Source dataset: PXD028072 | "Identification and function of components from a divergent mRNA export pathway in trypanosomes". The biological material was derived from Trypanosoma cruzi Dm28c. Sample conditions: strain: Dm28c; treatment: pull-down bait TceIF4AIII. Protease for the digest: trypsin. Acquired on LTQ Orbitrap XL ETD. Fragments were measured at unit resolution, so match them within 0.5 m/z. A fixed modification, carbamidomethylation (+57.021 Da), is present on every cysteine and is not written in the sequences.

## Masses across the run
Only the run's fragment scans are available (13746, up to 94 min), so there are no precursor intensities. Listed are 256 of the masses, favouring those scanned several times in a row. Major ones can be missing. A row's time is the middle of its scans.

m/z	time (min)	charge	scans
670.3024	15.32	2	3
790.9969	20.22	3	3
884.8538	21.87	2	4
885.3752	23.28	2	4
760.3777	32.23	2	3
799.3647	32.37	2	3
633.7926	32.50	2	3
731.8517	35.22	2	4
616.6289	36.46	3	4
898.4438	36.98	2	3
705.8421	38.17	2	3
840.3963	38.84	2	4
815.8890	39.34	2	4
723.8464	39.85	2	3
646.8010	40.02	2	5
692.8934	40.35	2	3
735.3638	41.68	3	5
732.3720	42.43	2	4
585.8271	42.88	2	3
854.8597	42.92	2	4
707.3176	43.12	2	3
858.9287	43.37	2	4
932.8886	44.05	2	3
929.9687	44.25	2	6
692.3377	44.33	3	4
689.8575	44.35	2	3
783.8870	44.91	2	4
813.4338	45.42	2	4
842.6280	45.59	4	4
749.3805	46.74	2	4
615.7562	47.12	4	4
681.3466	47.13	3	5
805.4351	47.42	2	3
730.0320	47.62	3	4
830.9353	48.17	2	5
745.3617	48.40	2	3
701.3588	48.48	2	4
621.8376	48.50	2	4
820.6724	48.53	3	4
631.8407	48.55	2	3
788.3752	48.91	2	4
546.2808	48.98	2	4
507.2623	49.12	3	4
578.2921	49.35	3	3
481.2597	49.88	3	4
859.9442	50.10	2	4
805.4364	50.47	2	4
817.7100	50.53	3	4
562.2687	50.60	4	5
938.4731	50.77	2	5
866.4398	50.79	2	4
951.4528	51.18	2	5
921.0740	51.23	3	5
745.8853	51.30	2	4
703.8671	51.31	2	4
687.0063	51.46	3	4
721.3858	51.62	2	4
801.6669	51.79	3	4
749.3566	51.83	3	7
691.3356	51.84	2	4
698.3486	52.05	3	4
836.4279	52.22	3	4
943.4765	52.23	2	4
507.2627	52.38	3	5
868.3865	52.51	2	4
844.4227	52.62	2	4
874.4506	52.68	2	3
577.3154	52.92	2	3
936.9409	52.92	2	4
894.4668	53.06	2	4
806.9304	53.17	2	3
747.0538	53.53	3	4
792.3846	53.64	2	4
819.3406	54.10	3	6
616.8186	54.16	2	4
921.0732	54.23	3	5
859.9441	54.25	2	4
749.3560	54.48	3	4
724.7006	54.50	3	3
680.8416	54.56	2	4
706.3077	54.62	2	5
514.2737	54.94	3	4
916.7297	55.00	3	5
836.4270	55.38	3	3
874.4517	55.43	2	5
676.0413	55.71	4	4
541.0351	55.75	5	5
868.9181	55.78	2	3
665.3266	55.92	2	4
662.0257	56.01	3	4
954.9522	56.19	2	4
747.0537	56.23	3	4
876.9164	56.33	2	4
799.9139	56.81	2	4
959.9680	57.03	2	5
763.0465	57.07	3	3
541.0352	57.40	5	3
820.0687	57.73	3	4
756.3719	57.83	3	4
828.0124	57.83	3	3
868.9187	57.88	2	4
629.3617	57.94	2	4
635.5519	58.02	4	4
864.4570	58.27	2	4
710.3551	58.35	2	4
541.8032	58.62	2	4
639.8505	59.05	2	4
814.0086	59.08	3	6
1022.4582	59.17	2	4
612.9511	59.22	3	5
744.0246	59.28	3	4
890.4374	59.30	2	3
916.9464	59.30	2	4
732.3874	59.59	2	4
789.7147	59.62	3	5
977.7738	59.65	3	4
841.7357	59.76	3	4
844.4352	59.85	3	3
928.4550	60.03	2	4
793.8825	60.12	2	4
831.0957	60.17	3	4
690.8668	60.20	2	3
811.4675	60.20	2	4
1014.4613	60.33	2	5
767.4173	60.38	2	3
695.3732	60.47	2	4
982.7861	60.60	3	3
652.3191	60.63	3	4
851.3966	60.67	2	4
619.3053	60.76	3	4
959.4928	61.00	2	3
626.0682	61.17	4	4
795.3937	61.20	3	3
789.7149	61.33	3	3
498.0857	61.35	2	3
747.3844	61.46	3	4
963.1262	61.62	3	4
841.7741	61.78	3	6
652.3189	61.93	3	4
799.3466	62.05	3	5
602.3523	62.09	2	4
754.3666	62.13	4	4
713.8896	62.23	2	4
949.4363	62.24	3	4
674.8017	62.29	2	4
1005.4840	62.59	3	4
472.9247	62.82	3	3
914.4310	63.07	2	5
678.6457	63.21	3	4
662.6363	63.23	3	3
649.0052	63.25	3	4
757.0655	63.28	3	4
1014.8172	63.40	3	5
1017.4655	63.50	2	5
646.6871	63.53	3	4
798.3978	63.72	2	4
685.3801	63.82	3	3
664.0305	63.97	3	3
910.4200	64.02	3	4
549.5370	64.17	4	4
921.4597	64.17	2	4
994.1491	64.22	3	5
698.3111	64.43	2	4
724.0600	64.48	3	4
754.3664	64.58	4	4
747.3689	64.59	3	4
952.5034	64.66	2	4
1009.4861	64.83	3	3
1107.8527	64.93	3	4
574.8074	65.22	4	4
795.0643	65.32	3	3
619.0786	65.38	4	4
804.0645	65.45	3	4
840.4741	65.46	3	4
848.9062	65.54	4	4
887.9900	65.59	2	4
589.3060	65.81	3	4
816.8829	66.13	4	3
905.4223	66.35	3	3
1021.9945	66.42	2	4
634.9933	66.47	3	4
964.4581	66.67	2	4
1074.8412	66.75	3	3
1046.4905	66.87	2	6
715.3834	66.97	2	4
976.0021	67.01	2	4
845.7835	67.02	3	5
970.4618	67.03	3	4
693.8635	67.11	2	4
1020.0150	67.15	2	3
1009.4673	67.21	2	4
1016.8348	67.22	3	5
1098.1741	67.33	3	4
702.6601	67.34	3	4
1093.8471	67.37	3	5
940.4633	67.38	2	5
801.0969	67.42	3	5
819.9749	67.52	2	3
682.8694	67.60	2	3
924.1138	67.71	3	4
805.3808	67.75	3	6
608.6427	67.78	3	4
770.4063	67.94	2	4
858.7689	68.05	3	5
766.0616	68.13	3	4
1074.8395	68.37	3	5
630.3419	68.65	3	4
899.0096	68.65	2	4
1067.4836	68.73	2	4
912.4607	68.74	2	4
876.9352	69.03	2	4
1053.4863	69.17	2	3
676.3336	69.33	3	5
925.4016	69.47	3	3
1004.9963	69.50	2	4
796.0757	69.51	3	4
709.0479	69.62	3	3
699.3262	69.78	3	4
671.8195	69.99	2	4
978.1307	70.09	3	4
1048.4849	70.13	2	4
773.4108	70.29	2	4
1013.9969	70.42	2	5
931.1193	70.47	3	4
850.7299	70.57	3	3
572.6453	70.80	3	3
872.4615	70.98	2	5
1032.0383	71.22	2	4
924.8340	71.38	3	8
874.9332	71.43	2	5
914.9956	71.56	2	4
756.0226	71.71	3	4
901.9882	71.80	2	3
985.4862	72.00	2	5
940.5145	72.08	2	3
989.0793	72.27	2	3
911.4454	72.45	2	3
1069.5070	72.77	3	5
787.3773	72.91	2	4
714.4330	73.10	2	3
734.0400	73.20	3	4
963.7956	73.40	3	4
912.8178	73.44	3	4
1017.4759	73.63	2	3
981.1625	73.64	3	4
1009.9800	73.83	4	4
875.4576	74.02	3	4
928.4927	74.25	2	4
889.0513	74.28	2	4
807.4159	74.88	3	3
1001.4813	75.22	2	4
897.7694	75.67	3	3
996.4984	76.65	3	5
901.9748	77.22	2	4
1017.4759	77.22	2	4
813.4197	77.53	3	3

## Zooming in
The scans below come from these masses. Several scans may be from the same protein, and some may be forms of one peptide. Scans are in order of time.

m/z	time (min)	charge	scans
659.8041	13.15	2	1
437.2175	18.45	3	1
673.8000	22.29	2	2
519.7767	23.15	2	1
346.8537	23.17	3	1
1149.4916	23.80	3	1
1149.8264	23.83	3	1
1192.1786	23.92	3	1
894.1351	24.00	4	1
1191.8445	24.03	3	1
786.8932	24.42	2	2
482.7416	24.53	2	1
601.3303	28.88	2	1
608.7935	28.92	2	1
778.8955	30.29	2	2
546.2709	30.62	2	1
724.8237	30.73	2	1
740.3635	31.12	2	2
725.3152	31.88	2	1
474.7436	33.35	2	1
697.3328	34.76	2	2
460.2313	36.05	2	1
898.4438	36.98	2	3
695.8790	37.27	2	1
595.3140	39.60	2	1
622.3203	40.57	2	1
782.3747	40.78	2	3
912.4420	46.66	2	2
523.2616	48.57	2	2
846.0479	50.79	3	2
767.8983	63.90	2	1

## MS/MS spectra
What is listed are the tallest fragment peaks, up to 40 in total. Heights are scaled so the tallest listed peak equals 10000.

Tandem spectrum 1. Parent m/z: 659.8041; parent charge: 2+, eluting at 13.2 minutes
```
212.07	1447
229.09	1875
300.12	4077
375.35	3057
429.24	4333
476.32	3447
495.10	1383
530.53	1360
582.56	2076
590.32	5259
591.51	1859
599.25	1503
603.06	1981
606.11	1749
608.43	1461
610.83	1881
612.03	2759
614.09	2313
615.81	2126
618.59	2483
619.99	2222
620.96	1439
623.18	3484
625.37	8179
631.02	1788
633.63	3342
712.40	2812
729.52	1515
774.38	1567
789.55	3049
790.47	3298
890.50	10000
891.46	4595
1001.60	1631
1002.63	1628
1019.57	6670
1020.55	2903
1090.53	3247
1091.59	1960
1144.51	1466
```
Sequences that fit: {"NNAETQANTAER": "99%"}
Annotated peaks: 375.35 (y3) | 476.32 (y4) | 590.32 (y5) | 789.55 (y7) | 890.50 (y8) | 1019.57 (y9) | 1090.53 (y10) | 603.06 (y11^2) | 229.09 (b2) | 300.12 (b3) | 429.24 (b4) | 729.52 (b7) | 1144.51 (b11) | 1001.60 (y9-H2O) | 212.07 (b2-NH3) | 712.40 (b7-NH3) | 591.51 (y5 13C) | 891.46 (y8 13C) | 1020.55 (y9 13C) | 1091.59 (y10 13C)

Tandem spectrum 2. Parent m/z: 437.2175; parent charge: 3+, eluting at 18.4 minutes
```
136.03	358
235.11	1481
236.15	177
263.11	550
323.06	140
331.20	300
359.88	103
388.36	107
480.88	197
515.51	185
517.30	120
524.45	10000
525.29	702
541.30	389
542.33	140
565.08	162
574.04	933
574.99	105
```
Sequences that fit: {"YVSDAEKENVR": "99%"}
Annotated peaks: 524.45 (y9^2) | 574.04 (y10^2) | 263.11 (b2) | 235.11 (a2)

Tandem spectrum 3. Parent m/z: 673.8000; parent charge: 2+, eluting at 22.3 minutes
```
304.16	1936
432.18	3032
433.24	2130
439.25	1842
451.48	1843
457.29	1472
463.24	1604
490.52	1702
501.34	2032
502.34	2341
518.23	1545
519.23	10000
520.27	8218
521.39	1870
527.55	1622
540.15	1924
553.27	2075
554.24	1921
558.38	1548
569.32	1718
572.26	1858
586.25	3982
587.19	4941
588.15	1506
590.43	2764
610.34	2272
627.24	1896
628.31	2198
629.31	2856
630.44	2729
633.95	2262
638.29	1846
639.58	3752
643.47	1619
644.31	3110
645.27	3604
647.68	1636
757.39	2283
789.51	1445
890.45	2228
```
Sequences that fit: {"[Formyl]-NNAETQANTAER": "40%"}
Annotated peaks: 304.16 (y2) | 590.43 (y5) | 789.51 (y7) | 890.45 (y8) | 457.29 (b4) | 558.38 (b5) | 757.39 (b7) | 572.26 (y5-H2O) | 439.25 (b4-H2O) | 540.15 (b5-H2O)

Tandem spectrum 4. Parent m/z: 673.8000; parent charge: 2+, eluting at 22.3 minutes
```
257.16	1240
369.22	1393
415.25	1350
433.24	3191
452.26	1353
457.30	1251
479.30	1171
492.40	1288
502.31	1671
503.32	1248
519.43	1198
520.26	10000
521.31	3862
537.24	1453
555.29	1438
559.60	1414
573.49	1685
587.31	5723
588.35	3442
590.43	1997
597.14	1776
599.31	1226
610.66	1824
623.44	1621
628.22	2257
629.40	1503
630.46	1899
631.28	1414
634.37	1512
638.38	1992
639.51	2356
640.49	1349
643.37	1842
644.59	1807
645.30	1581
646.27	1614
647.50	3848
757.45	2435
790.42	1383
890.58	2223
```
Sequences that fit: unknown

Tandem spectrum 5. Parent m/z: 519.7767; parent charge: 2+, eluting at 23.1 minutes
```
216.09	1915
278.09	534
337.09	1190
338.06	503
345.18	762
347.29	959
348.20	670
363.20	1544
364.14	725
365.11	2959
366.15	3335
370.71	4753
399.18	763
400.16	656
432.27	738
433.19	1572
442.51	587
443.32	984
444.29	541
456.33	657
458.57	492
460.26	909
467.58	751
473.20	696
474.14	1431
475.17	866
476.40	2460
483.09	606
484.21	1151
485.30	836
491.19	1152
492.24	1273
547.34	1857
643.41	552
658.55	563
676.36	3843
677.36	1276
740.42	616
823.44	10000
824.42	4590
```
Sequences that fit: {"SKFESLAEK": "99%"}
Annotated peaks: 347.29 (y3) | 460.26 (y4) | 547.34 (y5) | 676.36 (y6) | 823.44 (y7) | 476.40 (y8^2) | 216.09 (b2) | 363.20 (b3) | 492.24 (b4) | 443.32 (y4-NH3) | 345.18 (b3-H2O) | 474.14 (b4-H2O) | 677.36 (y6 13C) | 824.42 (y7 13C)

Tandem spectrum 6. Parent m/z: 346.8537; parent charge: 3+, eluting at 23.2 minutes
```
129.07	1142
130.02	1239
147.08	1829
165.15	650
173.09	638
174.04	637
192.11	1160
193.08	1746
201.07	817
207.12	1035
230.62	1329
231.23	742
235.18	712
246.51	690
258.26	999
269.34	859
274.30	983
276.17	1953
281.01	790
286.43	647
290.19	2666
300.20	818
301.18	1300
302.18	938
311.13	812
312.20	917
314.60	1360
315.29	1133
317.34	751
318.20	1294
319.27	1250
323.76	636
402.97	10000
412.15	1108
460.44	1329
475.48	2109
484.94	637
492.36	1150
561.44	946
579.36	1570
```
Sequences that fit: {"SKFESLAEK": "99%"}
Annotated peaks: 147.08 (y1) | 276.17 (y2) | 460.44 (y4) | 230.62 (y4^2) | 274.30 (y5^2) | 492.36 (b4) | 579.36 (b5) | 290.19 (b5^2)

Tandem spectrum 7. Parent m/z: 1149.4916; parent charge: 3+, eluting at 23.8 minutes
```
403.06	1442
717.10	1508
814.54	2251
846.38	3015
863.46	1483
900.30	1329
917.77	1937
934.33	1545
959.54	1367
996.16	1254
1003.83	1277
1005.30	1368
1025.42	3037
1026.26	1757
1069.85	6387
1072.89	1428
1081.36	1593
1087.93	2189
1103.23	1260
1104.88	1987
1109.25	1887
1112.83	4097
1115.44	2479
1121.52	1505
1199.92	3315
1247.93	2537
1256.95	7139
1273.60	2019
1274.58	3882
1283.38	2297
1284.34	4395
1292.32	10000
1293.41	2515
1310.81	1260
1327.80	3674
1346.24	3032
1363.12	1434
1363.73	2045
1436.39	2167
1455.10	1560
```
Sequences that fit: {"TEYQQAAAANSSSSSGNTDSSQGEQQQQGDQQK isolated at M+1": "85%"}
Annotated peaks: 403.06 (y3) | 959.54 (y8) | 1273.60 (y11) | 1025.42 (y19^2) | 1112.83 (y21^2) | 1199.92 (y23^2) | 1256.95 (y24^2) | 1292.32 (y25^2) | 1327.80 (y26^2) | 863.46 (b8) | 934.33 (b9) | 1115.44 (b23^2) | 1436.39 (b28^2) | 1363.12 (y27^2 or b27-H2O^2)

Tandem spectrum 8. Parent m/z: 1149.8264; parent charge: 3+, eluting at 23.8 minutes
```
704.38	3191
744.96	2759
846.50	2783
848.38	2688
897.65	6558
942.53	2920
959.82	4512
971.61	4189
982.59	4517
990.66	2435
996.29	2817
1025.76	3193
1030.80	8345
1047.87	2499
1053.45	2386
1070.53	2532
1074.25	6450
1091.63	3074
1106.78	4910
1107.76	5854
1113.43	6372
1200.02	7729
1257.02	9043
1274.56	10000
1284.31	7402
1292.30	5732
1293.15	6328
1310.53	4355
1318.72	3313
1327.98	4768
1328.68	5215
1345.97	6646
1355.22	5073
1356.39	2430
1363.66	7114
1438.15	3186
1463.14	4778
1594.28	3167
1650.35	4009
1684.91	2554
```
Sequences that fit: {"TEYQQAAAANSSSSSGNTDSSQGEQ[Deamidated]QQQGDQQK isolated at M+1": "20%", "TEYQQAAAANSSSSSGNTDSSQGEQQQQ[Deamidated]GDQQK isolated at M+1": "15%", "TEYQQAAAANSSSSSGNTDSSQGEQQQQGDQQ[Deamidated]K isolated at M+1": "10%", "TEYQQAAAANSSSSSGNTDSSQGEQQQQGDQ[Deamidated]QK isolated at M+1": "10%"}
Annotated peaks (first sequence): 1274.56 (y11) | 982.59 (y18^2) | 1025.76 (y19^2) | 1113.43 (y21^2) | 1200.02 (y23^2) | 1257.02 (y24^2) | 1327.98 (y26^2) | 1363.66 (y27^2) | 1463.14 (y29^2) | 942.53 (y8-NH3) | 1070.53 (y9-H2O) | 846.50 (y15^2 or b8-NH3)

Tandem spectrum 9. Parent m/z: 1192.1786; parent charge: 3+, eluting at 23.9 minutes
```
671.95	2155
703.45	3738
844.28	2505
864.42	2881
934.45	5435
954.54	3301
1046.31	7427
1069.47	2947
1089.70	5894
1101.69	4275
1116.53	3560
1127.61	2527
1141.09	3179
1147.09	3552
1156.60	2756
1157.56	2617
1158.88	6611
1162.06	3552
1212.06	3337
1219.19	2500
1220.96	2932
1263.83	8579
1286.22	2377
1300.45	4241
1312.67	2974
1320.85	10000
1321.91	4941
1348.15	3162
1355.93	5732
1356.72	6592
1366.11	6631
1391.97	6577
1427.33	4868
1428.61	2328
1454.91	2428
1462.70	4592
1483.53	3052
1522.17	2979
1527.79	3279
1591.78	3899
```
Sequences that fit: {"TEYQQAAAANSSSSSGNTDSSQGEQQQQGDQQKQ isolated at M+1": "50%", "TEYQQAAAANSSSSSGNTDSSQGEQQQQGDQKKQ isolated at M+1": "25%", "TEYQQAAAANSSSSSGNTDSSQGEQQQKGDQQKQ isolated at M+1": "15%"}
Annotated peaks (first sequence): 703.45 (y6) | 1046.31 (y19^2) | 1089.70 (y20^2) | 1263.83 (y24^2) | 1320.85 (y25^2) | 1355.93 (y26^2) | 1391.97 (y27^2) | 1427.33 (y28^2) | 1462.70 (y29^2) | 934.45 (b9) | 1483.53 (b15) | 1522.17 (b30^2) | 1069.47 (y9-H2O)

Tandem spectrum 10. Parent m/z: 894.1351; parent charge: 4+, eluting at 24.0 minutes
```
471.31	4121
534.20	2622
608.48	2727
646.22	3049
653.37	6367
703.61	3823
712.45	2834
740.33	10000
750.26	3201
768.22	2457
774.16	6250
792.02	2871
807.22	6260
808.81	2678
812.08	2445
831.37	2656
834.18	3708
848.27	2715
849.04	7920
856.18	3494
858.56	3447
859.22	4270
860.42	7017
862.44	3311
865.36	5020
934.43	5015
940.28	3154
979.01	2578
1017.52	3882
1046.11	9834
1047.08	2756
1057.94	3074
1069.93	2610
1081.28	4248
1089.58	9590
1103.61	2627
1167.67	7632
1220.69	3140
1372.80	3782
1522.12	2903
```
Sequences that fit: {"TEYQQAAAANSSSSSGNTDSSQGEQQQQGDQQKQ": "90%"}
Annotated peaks: 646.22 (y5) | 703.61 (y6) | 831.37 (y7) | 608.48 (y10^2) | 808.81 (y14^2) | 1017.52 (y18^2) | 1046.11 (y19^2) | 1089.58 (y20^2) | 934.43 (b9) | 1522.12 (b30^2)

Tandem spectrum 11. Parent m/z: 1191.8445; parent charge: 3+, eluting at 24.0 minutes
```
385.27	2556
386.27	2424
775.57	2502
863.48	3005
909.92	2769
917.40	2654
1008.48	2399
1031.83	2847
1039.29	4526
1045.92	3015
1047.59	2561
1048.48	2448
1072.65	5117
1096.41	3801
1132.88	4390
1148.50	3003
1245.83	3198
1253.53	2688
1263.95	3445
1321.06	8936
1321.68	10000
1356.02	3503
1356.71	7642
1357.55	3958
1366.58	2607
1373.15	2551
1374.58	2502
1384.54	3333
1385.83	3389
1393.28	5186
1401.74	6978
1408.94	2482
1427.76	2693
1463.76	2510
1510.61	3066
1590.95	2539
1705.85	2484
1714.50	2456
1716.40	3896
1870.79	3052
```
Sequences that fit: {"TEYQQAAAANSSSSSGNTDSSQGEQQQQGDQQKQ": "85%"}
Annotated peaks: 1401.74 (y12) | 909.92 (y16^2) | 1045.92 (y19^2) | 1132.88 (y21^2) | 1263.95 (y24^2) | 1356.02 (y26^2) | 1590.95 (y31^2) | 863.48 (b8) | 1870.79 (b19) | 1714.50 (b33^2) | 385.27 (y3-H2O) | 1008.48 (y18-H2O^2) | 775.57 (b7-NH3) | 917.40 (b9-NH3)

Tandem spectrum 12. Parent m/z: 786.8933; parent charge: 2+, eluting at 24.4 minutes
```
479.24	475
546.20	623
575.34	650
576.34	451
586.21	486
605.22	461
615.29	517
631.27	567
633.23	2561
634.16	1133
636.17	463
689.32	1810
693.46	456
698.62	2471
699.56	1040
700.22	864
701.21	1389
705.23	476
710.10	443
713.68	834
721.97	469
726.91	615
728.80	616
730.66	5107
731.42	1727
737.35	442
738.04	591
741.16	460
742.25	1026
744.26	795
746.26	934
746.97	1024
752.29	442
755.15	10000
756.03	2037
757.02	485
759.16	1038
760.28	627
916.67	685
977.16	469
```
Sequences that fit: {"IPM[Oxidation]GNQNLNAQQTK": "90%"}
Annotated peaks: 575.34 (y5) | 689.32 (y6) | 730.66 (y13^2)

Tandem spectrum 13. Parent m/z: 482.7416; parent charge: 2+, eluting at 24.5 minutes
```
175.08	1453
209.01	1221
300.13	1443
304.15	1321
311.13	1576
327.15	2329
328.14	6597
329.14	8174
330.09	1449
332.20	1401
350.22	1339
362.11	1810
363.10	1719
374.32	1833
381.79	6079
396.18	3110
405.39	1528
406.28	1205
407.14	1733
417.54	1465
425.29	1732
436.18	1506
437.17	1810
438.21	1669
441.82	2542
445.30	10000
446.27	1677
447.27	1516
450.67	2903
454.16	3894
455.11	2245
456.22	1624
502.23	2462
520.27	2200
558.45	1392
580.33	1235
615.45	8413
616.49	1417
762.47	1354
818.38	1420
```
Sequences that fit: {"DSM[Oxidation]GIAQVK": "99%"}
Annotated peaks: 374.32 (y3) | 445.30 (y4) | 558.45 (y5) | 615.45 (y6) | 762.47 (y7) | 381.79 (y7^2) | 425.29 (y8^2) | 350.22 (b3) | 407.14 (b4) | 520.27 (b5) | 818.38 (b8) | 332.20 (b3-H2O) | 502.23 (b5-H2O) | 175.08 (a2) | 446.27 (y4 13C) | 616.49 (y6 13C)

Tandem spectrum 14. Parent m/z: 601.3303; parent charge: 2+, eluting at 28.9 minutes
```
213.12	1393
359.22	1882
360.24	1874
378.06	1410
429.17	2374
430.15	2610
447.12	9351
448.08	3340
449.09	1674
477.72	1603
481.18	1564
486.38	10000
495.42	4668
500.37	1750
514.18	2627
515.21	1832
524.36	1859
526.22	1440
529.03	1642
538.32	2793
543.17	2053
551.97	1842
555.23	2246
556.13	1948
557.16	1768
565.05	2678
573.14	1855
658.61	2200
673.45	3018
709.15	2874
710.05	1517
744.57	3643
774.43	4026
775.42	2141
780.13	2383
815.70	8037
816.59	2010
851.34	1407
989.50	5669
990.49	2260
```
Sequences that fit: {"VLSQTNEAALR": "99%"}
Annotated peaks: 359.22 (y3) | 430.15 (y4) | 673.45 (y6) | 774.43 (y7) | 989.50 (y9) | 495.42 (y9^2) | 551.97 (y10^2) | 213.12 (b2) | 486.38 (y9-H2O^2) | 775.42 (y7 13C) | 990.49 (y9 13C)

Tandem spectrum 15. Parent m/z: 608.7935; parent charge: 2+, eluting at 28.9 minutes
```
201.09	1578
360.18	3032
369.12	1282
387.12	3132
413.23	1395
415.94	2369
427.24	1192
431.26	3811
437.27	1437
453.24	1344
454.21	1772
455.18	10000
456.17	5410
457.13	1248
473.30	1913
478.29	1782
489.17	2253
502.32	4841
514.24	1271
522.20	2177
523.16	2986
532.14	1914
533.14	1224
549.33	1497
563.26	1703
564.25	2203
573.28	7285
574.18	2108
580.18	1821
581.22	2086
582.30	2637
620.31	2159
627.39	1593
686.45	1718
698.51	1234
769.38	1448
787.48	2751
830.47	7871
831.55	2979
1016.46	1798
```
Sequences that fit: {"AEADPIAADTSR": "99%"}
Annotated peaks: 478.29 (y4) | 549.33 (y5) | 620.31 (y6) | 830.47 (y8) | 415.94 (y8^2) | 473.30 (y9^2) | 1016.46 (y10) | 573.28 (y11^2) | 201.09 (b2) | 387.12 (b4) | 369.12 (b4-H2O) | 831.55 (y8 13C)

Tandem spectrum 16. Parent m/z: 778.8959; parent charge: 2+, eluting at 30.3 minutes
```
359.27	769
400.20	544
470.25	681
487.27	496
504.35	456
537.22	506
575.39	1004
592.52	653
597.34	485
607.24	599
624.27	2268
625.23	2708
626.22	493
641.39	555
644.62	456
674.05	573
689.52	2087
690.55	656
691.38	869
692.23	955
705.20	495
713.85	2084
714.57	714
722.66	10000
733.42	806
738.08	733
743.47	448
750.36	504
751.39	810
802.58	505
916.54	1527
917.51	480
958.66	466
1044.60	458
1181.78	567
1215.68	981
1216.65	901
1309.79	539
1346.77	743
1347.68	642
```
Against scan 12, the neutral mass is about 15.99 Da lighter. The peaks in common include that scan's y5 and y6. Moved by the same mass, divided by the ion's charge: scan 12's y13^2 to 722.66.
Sequences that fit: {"IPMGNQNLNAQQTK": "99%"}
Annotated peaks: 504.35 (y4) | 575.39 (y5) | 689.52 (y6) | 802.58 (y7) | 916.54 (y8) | 1044.60 (y9) | 1215.68 (y11) | 1346.77 (y12) | 674.05 (y12^2) | 722.66 (y13^2) | 641.39 (b6) | 1181.78 (b11) | 1309.79 (b12) | 359.27 (y3-NH3) | 487.27 (y4-NH3) | 624.27 (b6-NH3) | 690.55 (y6 13C) | 917.51 (y8 13C) | 1216.65 (y11 13C) | 1347.68 (y12 13C)

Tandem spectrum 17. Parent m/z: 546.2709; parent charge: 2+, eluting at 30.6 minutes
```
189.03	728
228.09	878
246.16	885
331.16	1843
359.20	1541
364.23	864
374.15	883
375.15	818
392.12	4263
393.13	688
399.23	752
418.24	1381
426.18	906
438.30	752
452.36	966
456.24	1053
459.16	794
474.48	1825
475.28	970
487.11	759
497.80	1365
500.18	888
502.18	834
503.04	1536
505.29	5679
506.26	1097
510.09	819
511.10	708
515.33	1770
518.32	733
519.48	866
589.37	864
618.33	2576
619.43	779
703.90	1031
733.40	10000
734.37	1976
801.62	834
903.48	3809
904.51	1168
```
Sequences that fit: {"STGIDLSNER": "99%"}
Annotated peaks: 418.24 (y3) | 505.29 (y4) | 618.33 (y5) | 733.40 (y6) | 903.48 (y8) | 452.36 (y8^2) | 503.04 (y9^2) | 189.03 (b2) | 246.16 (b3) | 359.20 (b4) | 228.09 (b3-H2O) | 456.24 (b5-H2O) | 331.16 (a4) | 506.26 (y4 13C) | 619.43 (y5 13C) | 734.37 (y6 13C) | 904.51 (y8 13C)

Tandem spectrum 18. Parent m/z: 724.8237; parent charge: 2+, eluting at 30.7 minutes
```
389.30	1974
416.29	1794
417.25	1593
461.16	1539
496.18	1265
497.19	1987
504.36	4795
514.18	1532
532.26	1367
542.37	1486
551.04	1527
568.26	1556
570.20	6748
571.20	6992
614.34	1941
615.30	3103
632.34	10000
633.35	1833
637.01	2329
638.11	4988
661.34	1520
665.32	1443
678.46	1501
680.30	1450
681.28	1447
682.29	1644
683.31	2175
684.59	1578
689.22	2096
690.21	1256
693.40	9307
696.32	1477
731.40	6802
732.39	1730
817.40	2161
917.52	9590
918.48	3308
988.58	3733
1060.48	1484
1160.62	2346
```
Sequences that fit: {"SSNGDAWVQDANGK": "99%"}
Annotated peaks: 389.30 (y4) | 504.36 (y5) | 632.34 (y6) | 731.40 (y7) | 917.52 (y8) | 988.58 (y9) | 1160.62 (y11) | 638.11 (y12^2) | 461.16 (b5) | 532.26 (b6) | 817.40 (b8) | 1060.48 (b10) | 614.34 (y6-H2O) | 615.30 (y6-NH3) | 514.18 (b6-H2O) | 633.35 (y6 13C) | 732.39 (y7 13C) | 918.48 (y8 13C)

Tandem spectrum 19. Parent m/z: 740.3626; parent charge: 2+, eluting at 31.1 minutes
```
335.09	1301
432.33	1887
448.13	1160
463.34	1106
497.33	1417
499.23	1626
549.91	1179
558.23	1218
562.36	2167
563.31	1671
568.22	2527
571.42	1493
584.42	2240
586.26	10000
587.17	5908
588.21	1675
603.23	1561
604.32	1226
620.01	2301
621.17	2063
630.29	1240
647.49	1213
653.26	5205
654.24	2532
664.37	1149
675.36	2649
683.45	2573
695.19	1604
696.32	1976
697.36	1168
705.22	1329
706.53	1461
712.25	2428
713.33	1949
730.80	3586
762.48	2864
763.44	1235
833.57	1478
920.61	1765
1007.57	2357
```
Sequences that fit: {"LGSNTSSASLVQCR": "98%"}
Annotated peaks: 335.09 (y2) | 463.34 (y3) | 562.36 (y4) | 675.36 (y5) | 762.48 (y6) | 833.57 (y7) | 920.61 (y8) | 1007.57 (y9) | 647.49 (b7) | 630.29 (b7-NH3) | 763.44 (y6 13C)

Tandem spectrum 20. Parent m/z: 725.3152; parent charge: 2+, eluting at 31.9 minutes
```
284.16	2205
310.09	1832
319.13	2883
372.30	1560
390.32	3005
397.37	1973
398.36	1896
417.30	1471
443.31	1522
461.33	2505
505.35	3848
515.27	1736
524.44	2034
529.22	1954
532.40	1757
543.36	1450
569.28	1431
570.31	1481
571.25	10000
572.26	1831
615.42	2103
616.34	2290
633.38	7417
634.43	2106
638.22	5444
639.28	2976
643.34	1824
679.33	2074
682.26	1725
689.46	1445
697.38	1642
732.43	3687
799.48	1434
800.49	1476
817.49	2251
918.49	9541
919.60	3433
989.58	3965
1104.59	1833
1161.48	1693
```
Relative to scan 18, this peptide measures about 0.98 Da heavier. Shared peaks include that scan's b5, b6, b8 and y12^2.
Sequences that fit: {"SSNGDAWVQDAN[Deamidated]GK": "95%"}
Annotated peaks: 319.13 (y3) | 390.32 (y4) | 505.35 (y5) | 633.38 (y6) | 732.43 (y7) | 918.49 (y8) | 989.58 (y9) | 1104.59 (y10) | 1161.48 (y11) | 638.22 (y12^2) | 461.33 (b5) | 532.40 (b6) | 817.49 (b8) | 372.30 (y4-H2O) | 615.42 (y6-H2O) | 616.34 (y6-NH3) | 443.31 (b5-H2O) | 515.27 (b6-NH3) | 799.48 (b8-H2O) | 800.49 (b8-NH3) | 634.43 (y6 13C) | 919.60 (y8 13C)

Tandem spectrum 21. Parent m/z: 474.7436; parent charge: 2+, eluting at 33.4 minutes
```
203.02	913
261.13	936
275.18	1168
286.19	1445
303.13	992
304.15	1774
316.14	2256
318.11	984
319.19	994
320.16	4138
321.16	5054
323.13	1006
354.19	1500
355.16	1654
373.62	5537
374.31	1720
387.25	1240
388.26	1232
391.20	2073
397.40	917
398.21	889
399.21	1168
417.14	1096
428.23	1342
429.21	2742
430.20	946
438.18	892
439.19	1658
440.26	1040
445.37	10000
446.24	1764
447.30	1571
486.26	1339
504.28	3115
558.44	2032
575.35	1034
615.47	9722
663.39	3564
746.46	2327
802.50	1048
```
Relative to scan 13, the neutral mass is about 16.00 Da lighter. The peaks in common include scan 13's y3, y4, y5 and y6. Shifted by that mass, divided by the ion's charge: that scan's b4 to 391.20, b5 to 504.28, b8 to 802.50, y7 to 746.46, y7^2 to 373.62.
Sequences that fit: {"DSMGIAQVK": "99%"}
Annotated peaks: 374.31 (y3) | 445.37 (y4) | 558.44 (y5) | 615.47 (y6) | 746.46 (y7) | 373.62 (y7^2) | 203.02 (b2) | 391.20 (b4) | 504.28 (b5) | 575.35 (b6) | 802.50 (b8) | 316.14 (b3-H2O) | 486.26 (b5-H2O) | 446.24 (y4 13C)

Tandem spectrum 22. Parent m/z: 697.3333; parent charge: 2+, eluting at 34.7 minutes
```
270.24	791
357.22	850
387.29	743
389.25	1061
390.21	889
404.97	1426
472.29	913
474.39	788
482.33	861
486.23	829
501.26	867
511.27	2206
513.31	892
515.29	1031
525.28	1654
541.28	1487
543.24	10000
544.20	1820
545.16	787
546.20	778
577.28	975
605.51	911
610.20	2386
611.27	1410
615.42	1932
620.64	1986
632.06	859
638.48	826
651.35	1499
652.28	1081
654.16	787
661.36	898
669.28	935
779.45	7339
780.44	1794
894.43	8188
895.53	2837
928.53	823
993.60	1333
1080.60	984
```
Sequences that fit: {"IAESVDPSEYQR": "95%"}
Annotated peaks: 779.45 (y6) | 894.43 (y7) | 993.60 (y8) | 1080.60 (y9) | 605.51 (y10^2) | 615.42 (b6) | 928.53 (b9) | 577.28 (y4-H2O) | 632.06 (y11-H2O^2) | 482.33 (b5-H2O) | 472.29 (a5) | 780.44 (y6 13C) | 895.53 (y7 13C)

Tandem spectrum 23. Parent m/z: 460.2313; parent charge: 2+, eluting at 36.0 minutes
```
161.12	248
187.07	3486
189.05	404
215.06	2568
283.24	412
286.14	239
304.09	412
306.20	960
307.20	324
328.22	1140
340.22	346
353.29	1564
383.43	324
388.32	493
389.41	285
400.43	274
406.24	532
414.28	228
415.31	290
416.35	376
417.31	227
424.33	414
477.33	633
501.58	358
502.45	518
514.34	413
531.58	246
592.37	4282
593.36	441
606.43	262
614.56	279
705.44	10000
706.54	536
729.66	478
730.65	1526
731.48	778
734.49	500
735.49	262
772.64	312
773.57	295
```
Sequences that fit: {"DVIDAVCK": "99%"}
Annotated peaks: 307.20 (y2) | 406.24 (y3) | 477.33 (y4) | 592.37 (y5) | 705.44 (y6) | 353.29 (y6^2) | 215.06 (b2) | 328.22 (b3) | 514.34 (b5) | 388.32 (y3-H2O) | 187.07 (a2) | 415.31 (a4) | 593.36 (y5 13C) | 706.54 (y6 13C)

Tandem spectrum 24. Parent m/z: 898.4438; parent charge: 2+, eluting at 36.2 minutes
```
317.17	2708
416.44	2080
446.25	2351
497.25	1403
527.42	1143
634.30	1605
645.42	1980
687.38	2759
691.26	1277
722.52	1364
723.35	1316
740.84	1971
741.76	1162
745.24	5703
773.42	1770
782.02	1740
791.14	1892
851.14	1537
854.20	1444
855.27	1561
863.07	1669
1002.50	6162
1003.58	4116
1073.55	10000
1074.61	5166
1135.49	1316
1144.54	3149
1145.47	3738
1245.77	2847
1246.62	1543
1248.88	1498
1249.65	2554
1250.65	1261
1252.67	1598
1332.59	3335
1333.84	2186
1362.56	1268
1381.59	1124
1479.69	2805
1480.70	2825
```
Sequences that fit: {"SQTFSTAADNQTQVGIK": "99%"}
Annotated peaks: 416.44 (y4) | 645.42 (y6) | 773.42 (y7) | 1002.50 (y9) | 1073.55 (y10) | 1144.54 (y11) | 1245.77 (y12) | 1332.59 (y13) | 740.84 (y14^2) | 791.14 (y15^2) | 855.27 (y16^2) | 723.35 (b7) | 1252.67 (b12) | 782.02 (y15-H2O^2) | 446.25 (b4-H2O) | 634.30 (b6-H2O) | 1362.56 (b13-H2O) | 317.17 (b3 or y3) | 1479.69 (y14 or b14) | 1003.58 (y9 13C) | 1074.61 (y10 13C) | 1246.62 (y12 13C)

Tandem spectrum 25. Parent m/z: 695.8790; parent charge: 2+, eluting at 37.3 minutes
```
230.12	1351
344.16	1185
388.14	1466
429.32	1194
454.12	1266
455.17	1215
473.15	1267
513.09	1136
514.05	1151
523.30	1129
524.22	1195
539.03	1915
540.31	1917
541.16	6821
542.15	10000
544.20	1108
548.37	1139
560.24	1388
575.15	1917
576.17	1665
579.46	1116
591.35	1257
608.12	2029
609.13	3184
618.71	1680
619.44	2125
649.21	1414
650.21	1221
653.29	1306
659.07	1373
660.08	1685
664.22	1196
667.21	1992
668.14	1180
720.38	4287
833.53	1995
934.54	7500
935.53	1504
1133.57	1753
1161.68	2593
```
Sequences that fit: {"TQNITITASGGLSK": "99%"}
Annotated peaks: 548.37 (y6) | 619.44 (y7) | 720.38 (y8) | 833.53 (y9) | 934.54 (y10) | 1161.68 (y12) | 230.12 (b2) | 344.16 (b3) | 540.31 (b5-H2O) | 541.16 (b5-NH3) | 653.29 (b6-H2O) | 429.32 (a4) | 935.53 (y10 13C)

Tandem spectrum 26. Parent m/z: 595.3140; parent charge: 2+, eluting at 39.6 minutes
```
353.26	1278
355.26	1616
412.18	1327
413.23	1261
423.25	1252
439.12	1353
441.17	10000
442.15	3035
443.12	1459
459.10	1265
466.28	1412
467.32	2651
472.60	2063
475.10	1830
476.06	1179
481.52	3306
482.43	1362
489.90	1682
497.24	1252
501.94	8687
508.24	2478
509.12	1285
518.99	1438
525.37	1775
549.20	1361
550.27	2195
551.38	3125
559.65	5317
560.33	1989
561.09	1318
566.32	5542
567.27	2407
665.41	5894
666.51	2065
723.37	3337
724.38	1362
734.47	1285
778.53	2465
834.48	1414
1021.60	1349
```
Sequences that fit: {"APDQLVVYER": "99%"}
Annotated peaks: 467.32 (y3) | 566.32 (y4) | 665.41 (y5) | 778.53 (y6) | 1021.60 (y8) | 412.18 (b4) | 525.37 (b5) | 723.37 (b7) | 508.24 (b5-NH3) | 567.27 (y4 13C) | 666.51 (y5 13C) | 724.38 (b7 13C)

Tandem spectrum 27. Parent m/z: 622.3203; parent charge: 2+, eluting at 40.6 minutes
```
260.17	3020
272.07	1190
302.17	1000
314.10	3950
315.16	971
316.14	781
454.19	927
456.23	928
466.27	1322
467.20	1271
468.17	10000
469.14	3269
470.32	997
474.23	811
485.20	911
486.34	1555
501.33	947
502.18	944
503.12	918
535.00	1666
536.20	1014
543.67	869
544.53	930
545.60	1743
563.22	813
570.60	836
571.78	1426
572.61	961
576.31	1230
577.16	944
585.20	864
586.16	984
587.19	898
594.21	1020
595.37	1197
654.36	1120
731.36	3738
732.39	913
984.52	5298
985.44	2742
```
Sequences that fit: {"[Gln->pyro-Glu]-QCIKDAAVDLK": "99%"}
Annotated peaks: 260.17 (y2) | 474.23 (y4) | 731.36 (y7) | 272.07 (b2) | 984.52 (b9) | 485.20 (a4) | 732.39 (y7 13C) | 985.44 (b9 13C)

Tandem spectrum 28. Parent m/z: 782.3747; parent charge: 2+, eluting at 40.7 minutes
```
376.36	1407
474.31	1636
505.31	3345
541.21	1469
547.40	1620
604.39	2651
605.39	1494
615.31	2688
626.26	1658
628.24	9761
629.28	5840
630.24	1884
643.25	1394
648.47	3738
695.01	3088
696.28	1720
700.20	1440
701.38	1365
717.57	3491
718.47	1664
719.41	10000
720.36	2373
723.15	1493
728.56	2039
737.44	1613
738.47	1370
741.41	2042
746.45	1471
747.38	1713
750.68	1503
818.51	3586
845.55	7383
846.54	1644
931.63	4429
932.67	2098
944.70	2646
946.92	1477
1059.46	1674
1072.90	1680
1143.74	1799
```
Sequences that fit: unknown

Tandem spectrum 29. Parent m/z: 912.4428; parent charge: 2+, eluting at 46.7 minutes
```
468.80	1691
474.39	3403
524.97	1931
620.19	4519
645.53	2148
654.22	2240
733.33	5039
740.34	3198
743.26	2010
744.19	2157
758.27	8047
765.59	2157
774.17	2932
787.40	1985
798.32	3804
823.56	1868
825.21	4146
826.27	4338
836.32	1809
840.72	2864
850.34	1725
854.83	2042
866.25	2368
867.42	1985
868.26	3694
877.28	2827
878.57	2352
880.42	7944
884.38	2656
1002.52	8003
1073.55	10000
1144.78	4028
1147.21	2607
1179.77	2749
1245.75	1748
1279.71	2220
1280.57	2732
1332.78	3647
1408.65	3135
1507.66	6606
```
Relative to scan 24, this peptide measures about 28.00 Da heavier. Recurring here: scan 24's y6, y9, y10, y11, y12, y13 and y16^2. Moved by the same mass: that scan's b12 to 1280.57.
Sequences that fit: {"[Formyl]-SQTFSTAADNQTQVGIK": "55%", "S[Formyl]QTFSTAADNQTQVGIK": "25%", "SQT[Formyl]FSTAADNQTQVGIK": "5%"}
Annotated peaks (first sequence): 645.53 (y6) | 1002.52 (y9) | 1073.55 (y10) | 1144.78 (y11) | 1245.75 (y12) | 1332.78 (y13) | 740.34 (y14^2) | 854.83 (y16^2) | 1280.57 (b12) | 1408.65 (b13) | 1507.66 (b14) | 733.33 (b7-H2O)

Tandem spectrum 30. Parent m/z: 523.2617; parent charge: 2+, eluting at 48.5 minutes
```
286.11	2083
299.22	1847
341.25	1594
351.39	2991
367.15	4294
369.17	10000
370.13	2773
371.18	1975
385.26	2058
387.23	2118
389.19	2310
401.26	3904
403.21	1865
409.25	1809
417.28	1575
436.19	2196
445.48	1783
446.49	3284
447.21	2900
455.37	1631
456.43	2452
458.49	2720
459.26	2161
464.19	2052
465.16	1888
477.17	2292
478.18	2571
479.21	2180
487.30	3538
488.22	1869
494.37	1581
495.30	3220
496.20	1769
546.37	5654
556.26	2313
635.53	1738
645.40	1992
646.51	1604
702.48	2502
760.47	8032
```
Sequences that fit: {"[Acetyl]-SGVDVEELR": "98%"}
Annotated peaks: 417.28 (y3) | 546.37 (y4) | 645.40 (y5) | 760.47 (y6) | 286.11 (b3) | 401.26 (b4)

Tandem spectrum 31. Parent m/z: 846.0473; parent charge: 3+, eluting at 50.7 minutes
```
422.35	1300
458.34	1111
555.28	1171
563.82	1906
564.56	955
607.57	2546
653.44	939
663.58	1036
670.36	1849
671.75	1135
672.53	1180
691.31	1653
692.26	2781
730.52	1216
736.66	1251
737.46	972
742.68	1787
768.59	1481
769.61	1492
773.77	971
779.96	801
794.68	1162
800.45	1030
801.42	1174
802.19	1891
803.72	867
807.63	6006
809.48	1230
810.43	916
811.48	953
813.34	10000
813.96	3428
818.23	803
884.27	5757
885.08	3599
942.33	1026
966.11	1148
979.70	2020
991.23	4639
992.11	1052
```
Sequences that fit: unknown

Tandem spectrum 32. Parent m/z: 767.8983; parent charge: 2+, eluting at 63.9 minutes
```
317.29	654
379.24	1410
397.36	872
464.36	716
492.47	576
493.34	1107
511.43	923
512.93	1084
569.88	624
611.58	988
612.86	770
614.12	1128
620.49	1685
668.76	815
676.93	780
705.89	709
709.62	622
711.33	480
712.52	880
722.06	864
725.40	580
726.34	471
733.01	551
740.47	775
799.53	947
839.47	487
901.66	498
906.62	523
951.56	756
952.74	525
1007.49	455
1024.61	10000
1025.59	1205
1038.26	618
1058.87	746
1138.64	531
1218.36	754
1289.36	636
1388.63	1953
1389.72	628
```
Sequences that fit: {"[Gln->pyro-Glu]-QAITNPQSTFFAVK": "99%"}
Annotated peaks: 317.29 (y3) | 464.36 (y4) | 712.52 (y6) | 799.53 (y7) | 1024.61 (y9) | 512.93 (y9^2) | 1138.64 (y10) | 569.88 (y10^2) | 620.49 (y11^2) | 676.93 (y12^2) | 397.36 (b4) | 511.43 (b5) | 1388.63 (b13) | 1007.49 (y9-NH3) | 379.24 (b4-H2O) | 493.34 (b5-H2O) | 906.62 (b9-H2O) | 611.58 (y5 or y11-H2O^2) | 1025.59 (y9 13C) | 1389.72 (b13 13C)

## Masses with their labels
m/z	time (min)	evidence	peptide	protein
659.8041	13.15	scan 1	NNAETQANTAER	Putative heat shock 70 kDa protein, mitochondrial (A0A2V2VMC7)
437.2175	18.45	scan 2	YVSDAEKENVR	Putative heat shock 70 kDa protein, mitochondrial (A0A2V2VMC7)
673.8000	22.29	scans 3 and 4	[Formyl]-NNAETQANTAER (only a guess)	Putative heat shock 70 kDa protein, mitochondrial (A0A2V2VMC7), if the peptide is right
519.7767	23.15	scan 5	SKFESLAEK	Putative heat shock 70 kDa protein, mitochondrial (A0A2V2VMC7)
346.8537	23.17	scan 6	SKFESLAEK	Putative heat shock 70 kDa protein, mitochondrial (A0A2V2VMC7)
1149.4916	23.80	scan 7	TEYQQAAAANSSSSSGNTDSSQGEQQQQGDQQK isolated at M+1	Putative heat shock 70 kDa protein, mitochondrial (A0A2V2VMC7)
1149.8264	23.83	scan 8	TEYQQAAAANSSSSSGNTDSSQGEQ[Deamidated]QQQGDQQK isolated at M+1 (only a guess)	Putative heat shock 70 kDa protein, mitochondrial (A0A2V2VMC7), if the peptide is right
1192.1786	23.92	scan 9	TEYQQAAAANSSSSSGNTDSSQGEQQQQGDQQKQ isolated at M+1 (uncertain)	Putative heat shock 70 kDa protein, mitochondrial (A0A2V2VMC7), if the peptide is right
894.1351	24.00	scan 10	TEYQQAAAANSSSSSGNTDSSQGEQQQQGDQQKQ	Putative heat shock 70 kDa protein, mitochondrial (A0A2V2VMC7)
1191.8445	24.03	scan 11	TEYQQAAAANSSSSSGNTDSSQGEQQQQGDQQKQ	Putative heat shock 70 kDa protein, mitochondrial (A0A2V2VMC7)
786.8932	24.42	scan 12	IPM[Oxidation]GNQNLNAQQTK	Uncharacterized protein (V5ASD7)
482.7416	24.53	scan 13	DSM[Oxidation]GIAQVK	40S ribosomal protein S13 (V5BSE4)
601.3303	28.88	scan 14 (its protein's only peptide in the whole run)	VLSQTNEAALR	Mitochondrial carrier protein (V5B5N3) (rests on one peptide)
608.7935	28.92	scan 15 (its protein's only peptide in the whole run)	AEADPIAADTSR	Nrap protein domain-containing protein (A0A2V2W755) (rests on one peptide)
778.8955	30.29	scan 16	IPMGNQNLNAQQTK	Uncharacterized protein (V5ASD7)
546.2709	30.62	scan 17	STGIDLSNER	Putative heat shock 70 kDa protein, mitochondrial (A0A2V2VMC7)
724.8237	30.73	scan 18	SSNGDAWVQDANGK	Putative heat shock 70 kDa protein, mitochondrial (A0A2V2VMC7)
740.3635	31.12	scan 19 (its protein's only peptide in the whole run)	LGSNTSSASLVQCR	Uncharacterized protein (V5AY62) (rests on one peptide)
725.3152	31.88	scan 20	SSNGDAWVQDAN[Deamidated]GK	Putative heat shock 70 kDa protein, mitochondrial (A0A2V2VMC7)
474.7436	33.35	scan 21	DSMGIAQVK	40S ribosomal protein S13 (V5BSE4)
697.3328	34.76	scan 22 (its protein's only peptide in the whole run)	IAESVDPSEYQR	Uncharacterized protein (A0A2V2WTN5) (rests on one peptide)
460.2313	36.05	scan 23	DVIDAVCK	40S ribosomal protein S13 (V5BSE4)
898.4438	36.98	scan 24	SQTFSTAADNQTQVGIK	Putative heat shock 70 kDa protein, mitochondrial (A0A2V2VMC7)
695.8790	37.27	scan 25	TQNITITASGGLSK	Putative heat shock 70 kDa protein, mitochondrial (A0A2V2VMC7)
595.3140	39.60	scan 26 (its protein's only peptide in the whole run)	APDQLVVYER	rRNA biogenesis protein (V5BQT5) (rests on one peptide)
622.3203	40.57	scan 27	[Gln->pyro-Glu]-QCIKDAAVDLK	Putative heat shock 70 kDa protein, mitochondrial (A0A2V2VMC7)
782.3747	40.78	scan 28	unlabelled	-
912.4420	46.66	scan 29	[Formyl]-SQTFSTAADNQTQVGIK (site uncertain)	Putative heat shock 70 kDa protein, mitochondrial (A0A2V2VMC7)
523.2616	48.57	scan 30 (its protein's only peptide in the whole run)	[Acetyl]-SGVDVEELR	Protein kinase (V5C1S0) (rests on one peptide)
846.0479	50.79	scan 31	unlabelled	-
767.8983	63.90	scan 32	[Gln->pyro-Glu]-QAITNPQSTFFAVK	Putative heat shock 70 kDa protein, mitochondrial (A0A2V2VMC7)

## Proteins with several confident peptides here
- Scans 1, 2, 5, 6, 7, 10, 11, 17, 18, 20, 24, 25, 27, 29 and 32: 11 peptides of Putative heat shock 70 kDa protein, mitochondrial (C3747_249g19, A0A2V2VMC7). These scans cover residues 81-94, 120-133, 267-276, 323-331, 342-352, 443-459, 516-529, 557-568, 575-585 and 622-655 of its 655 residues. Scans 3, 8 and 9 may belong here too.
- Scans 13, 21 and 23: 2 peptides of 40S ribosomal protein S13 (TCDM_13834, V5BSE4). These scans cover residues 32-39 and 56-64 of its 151 residues.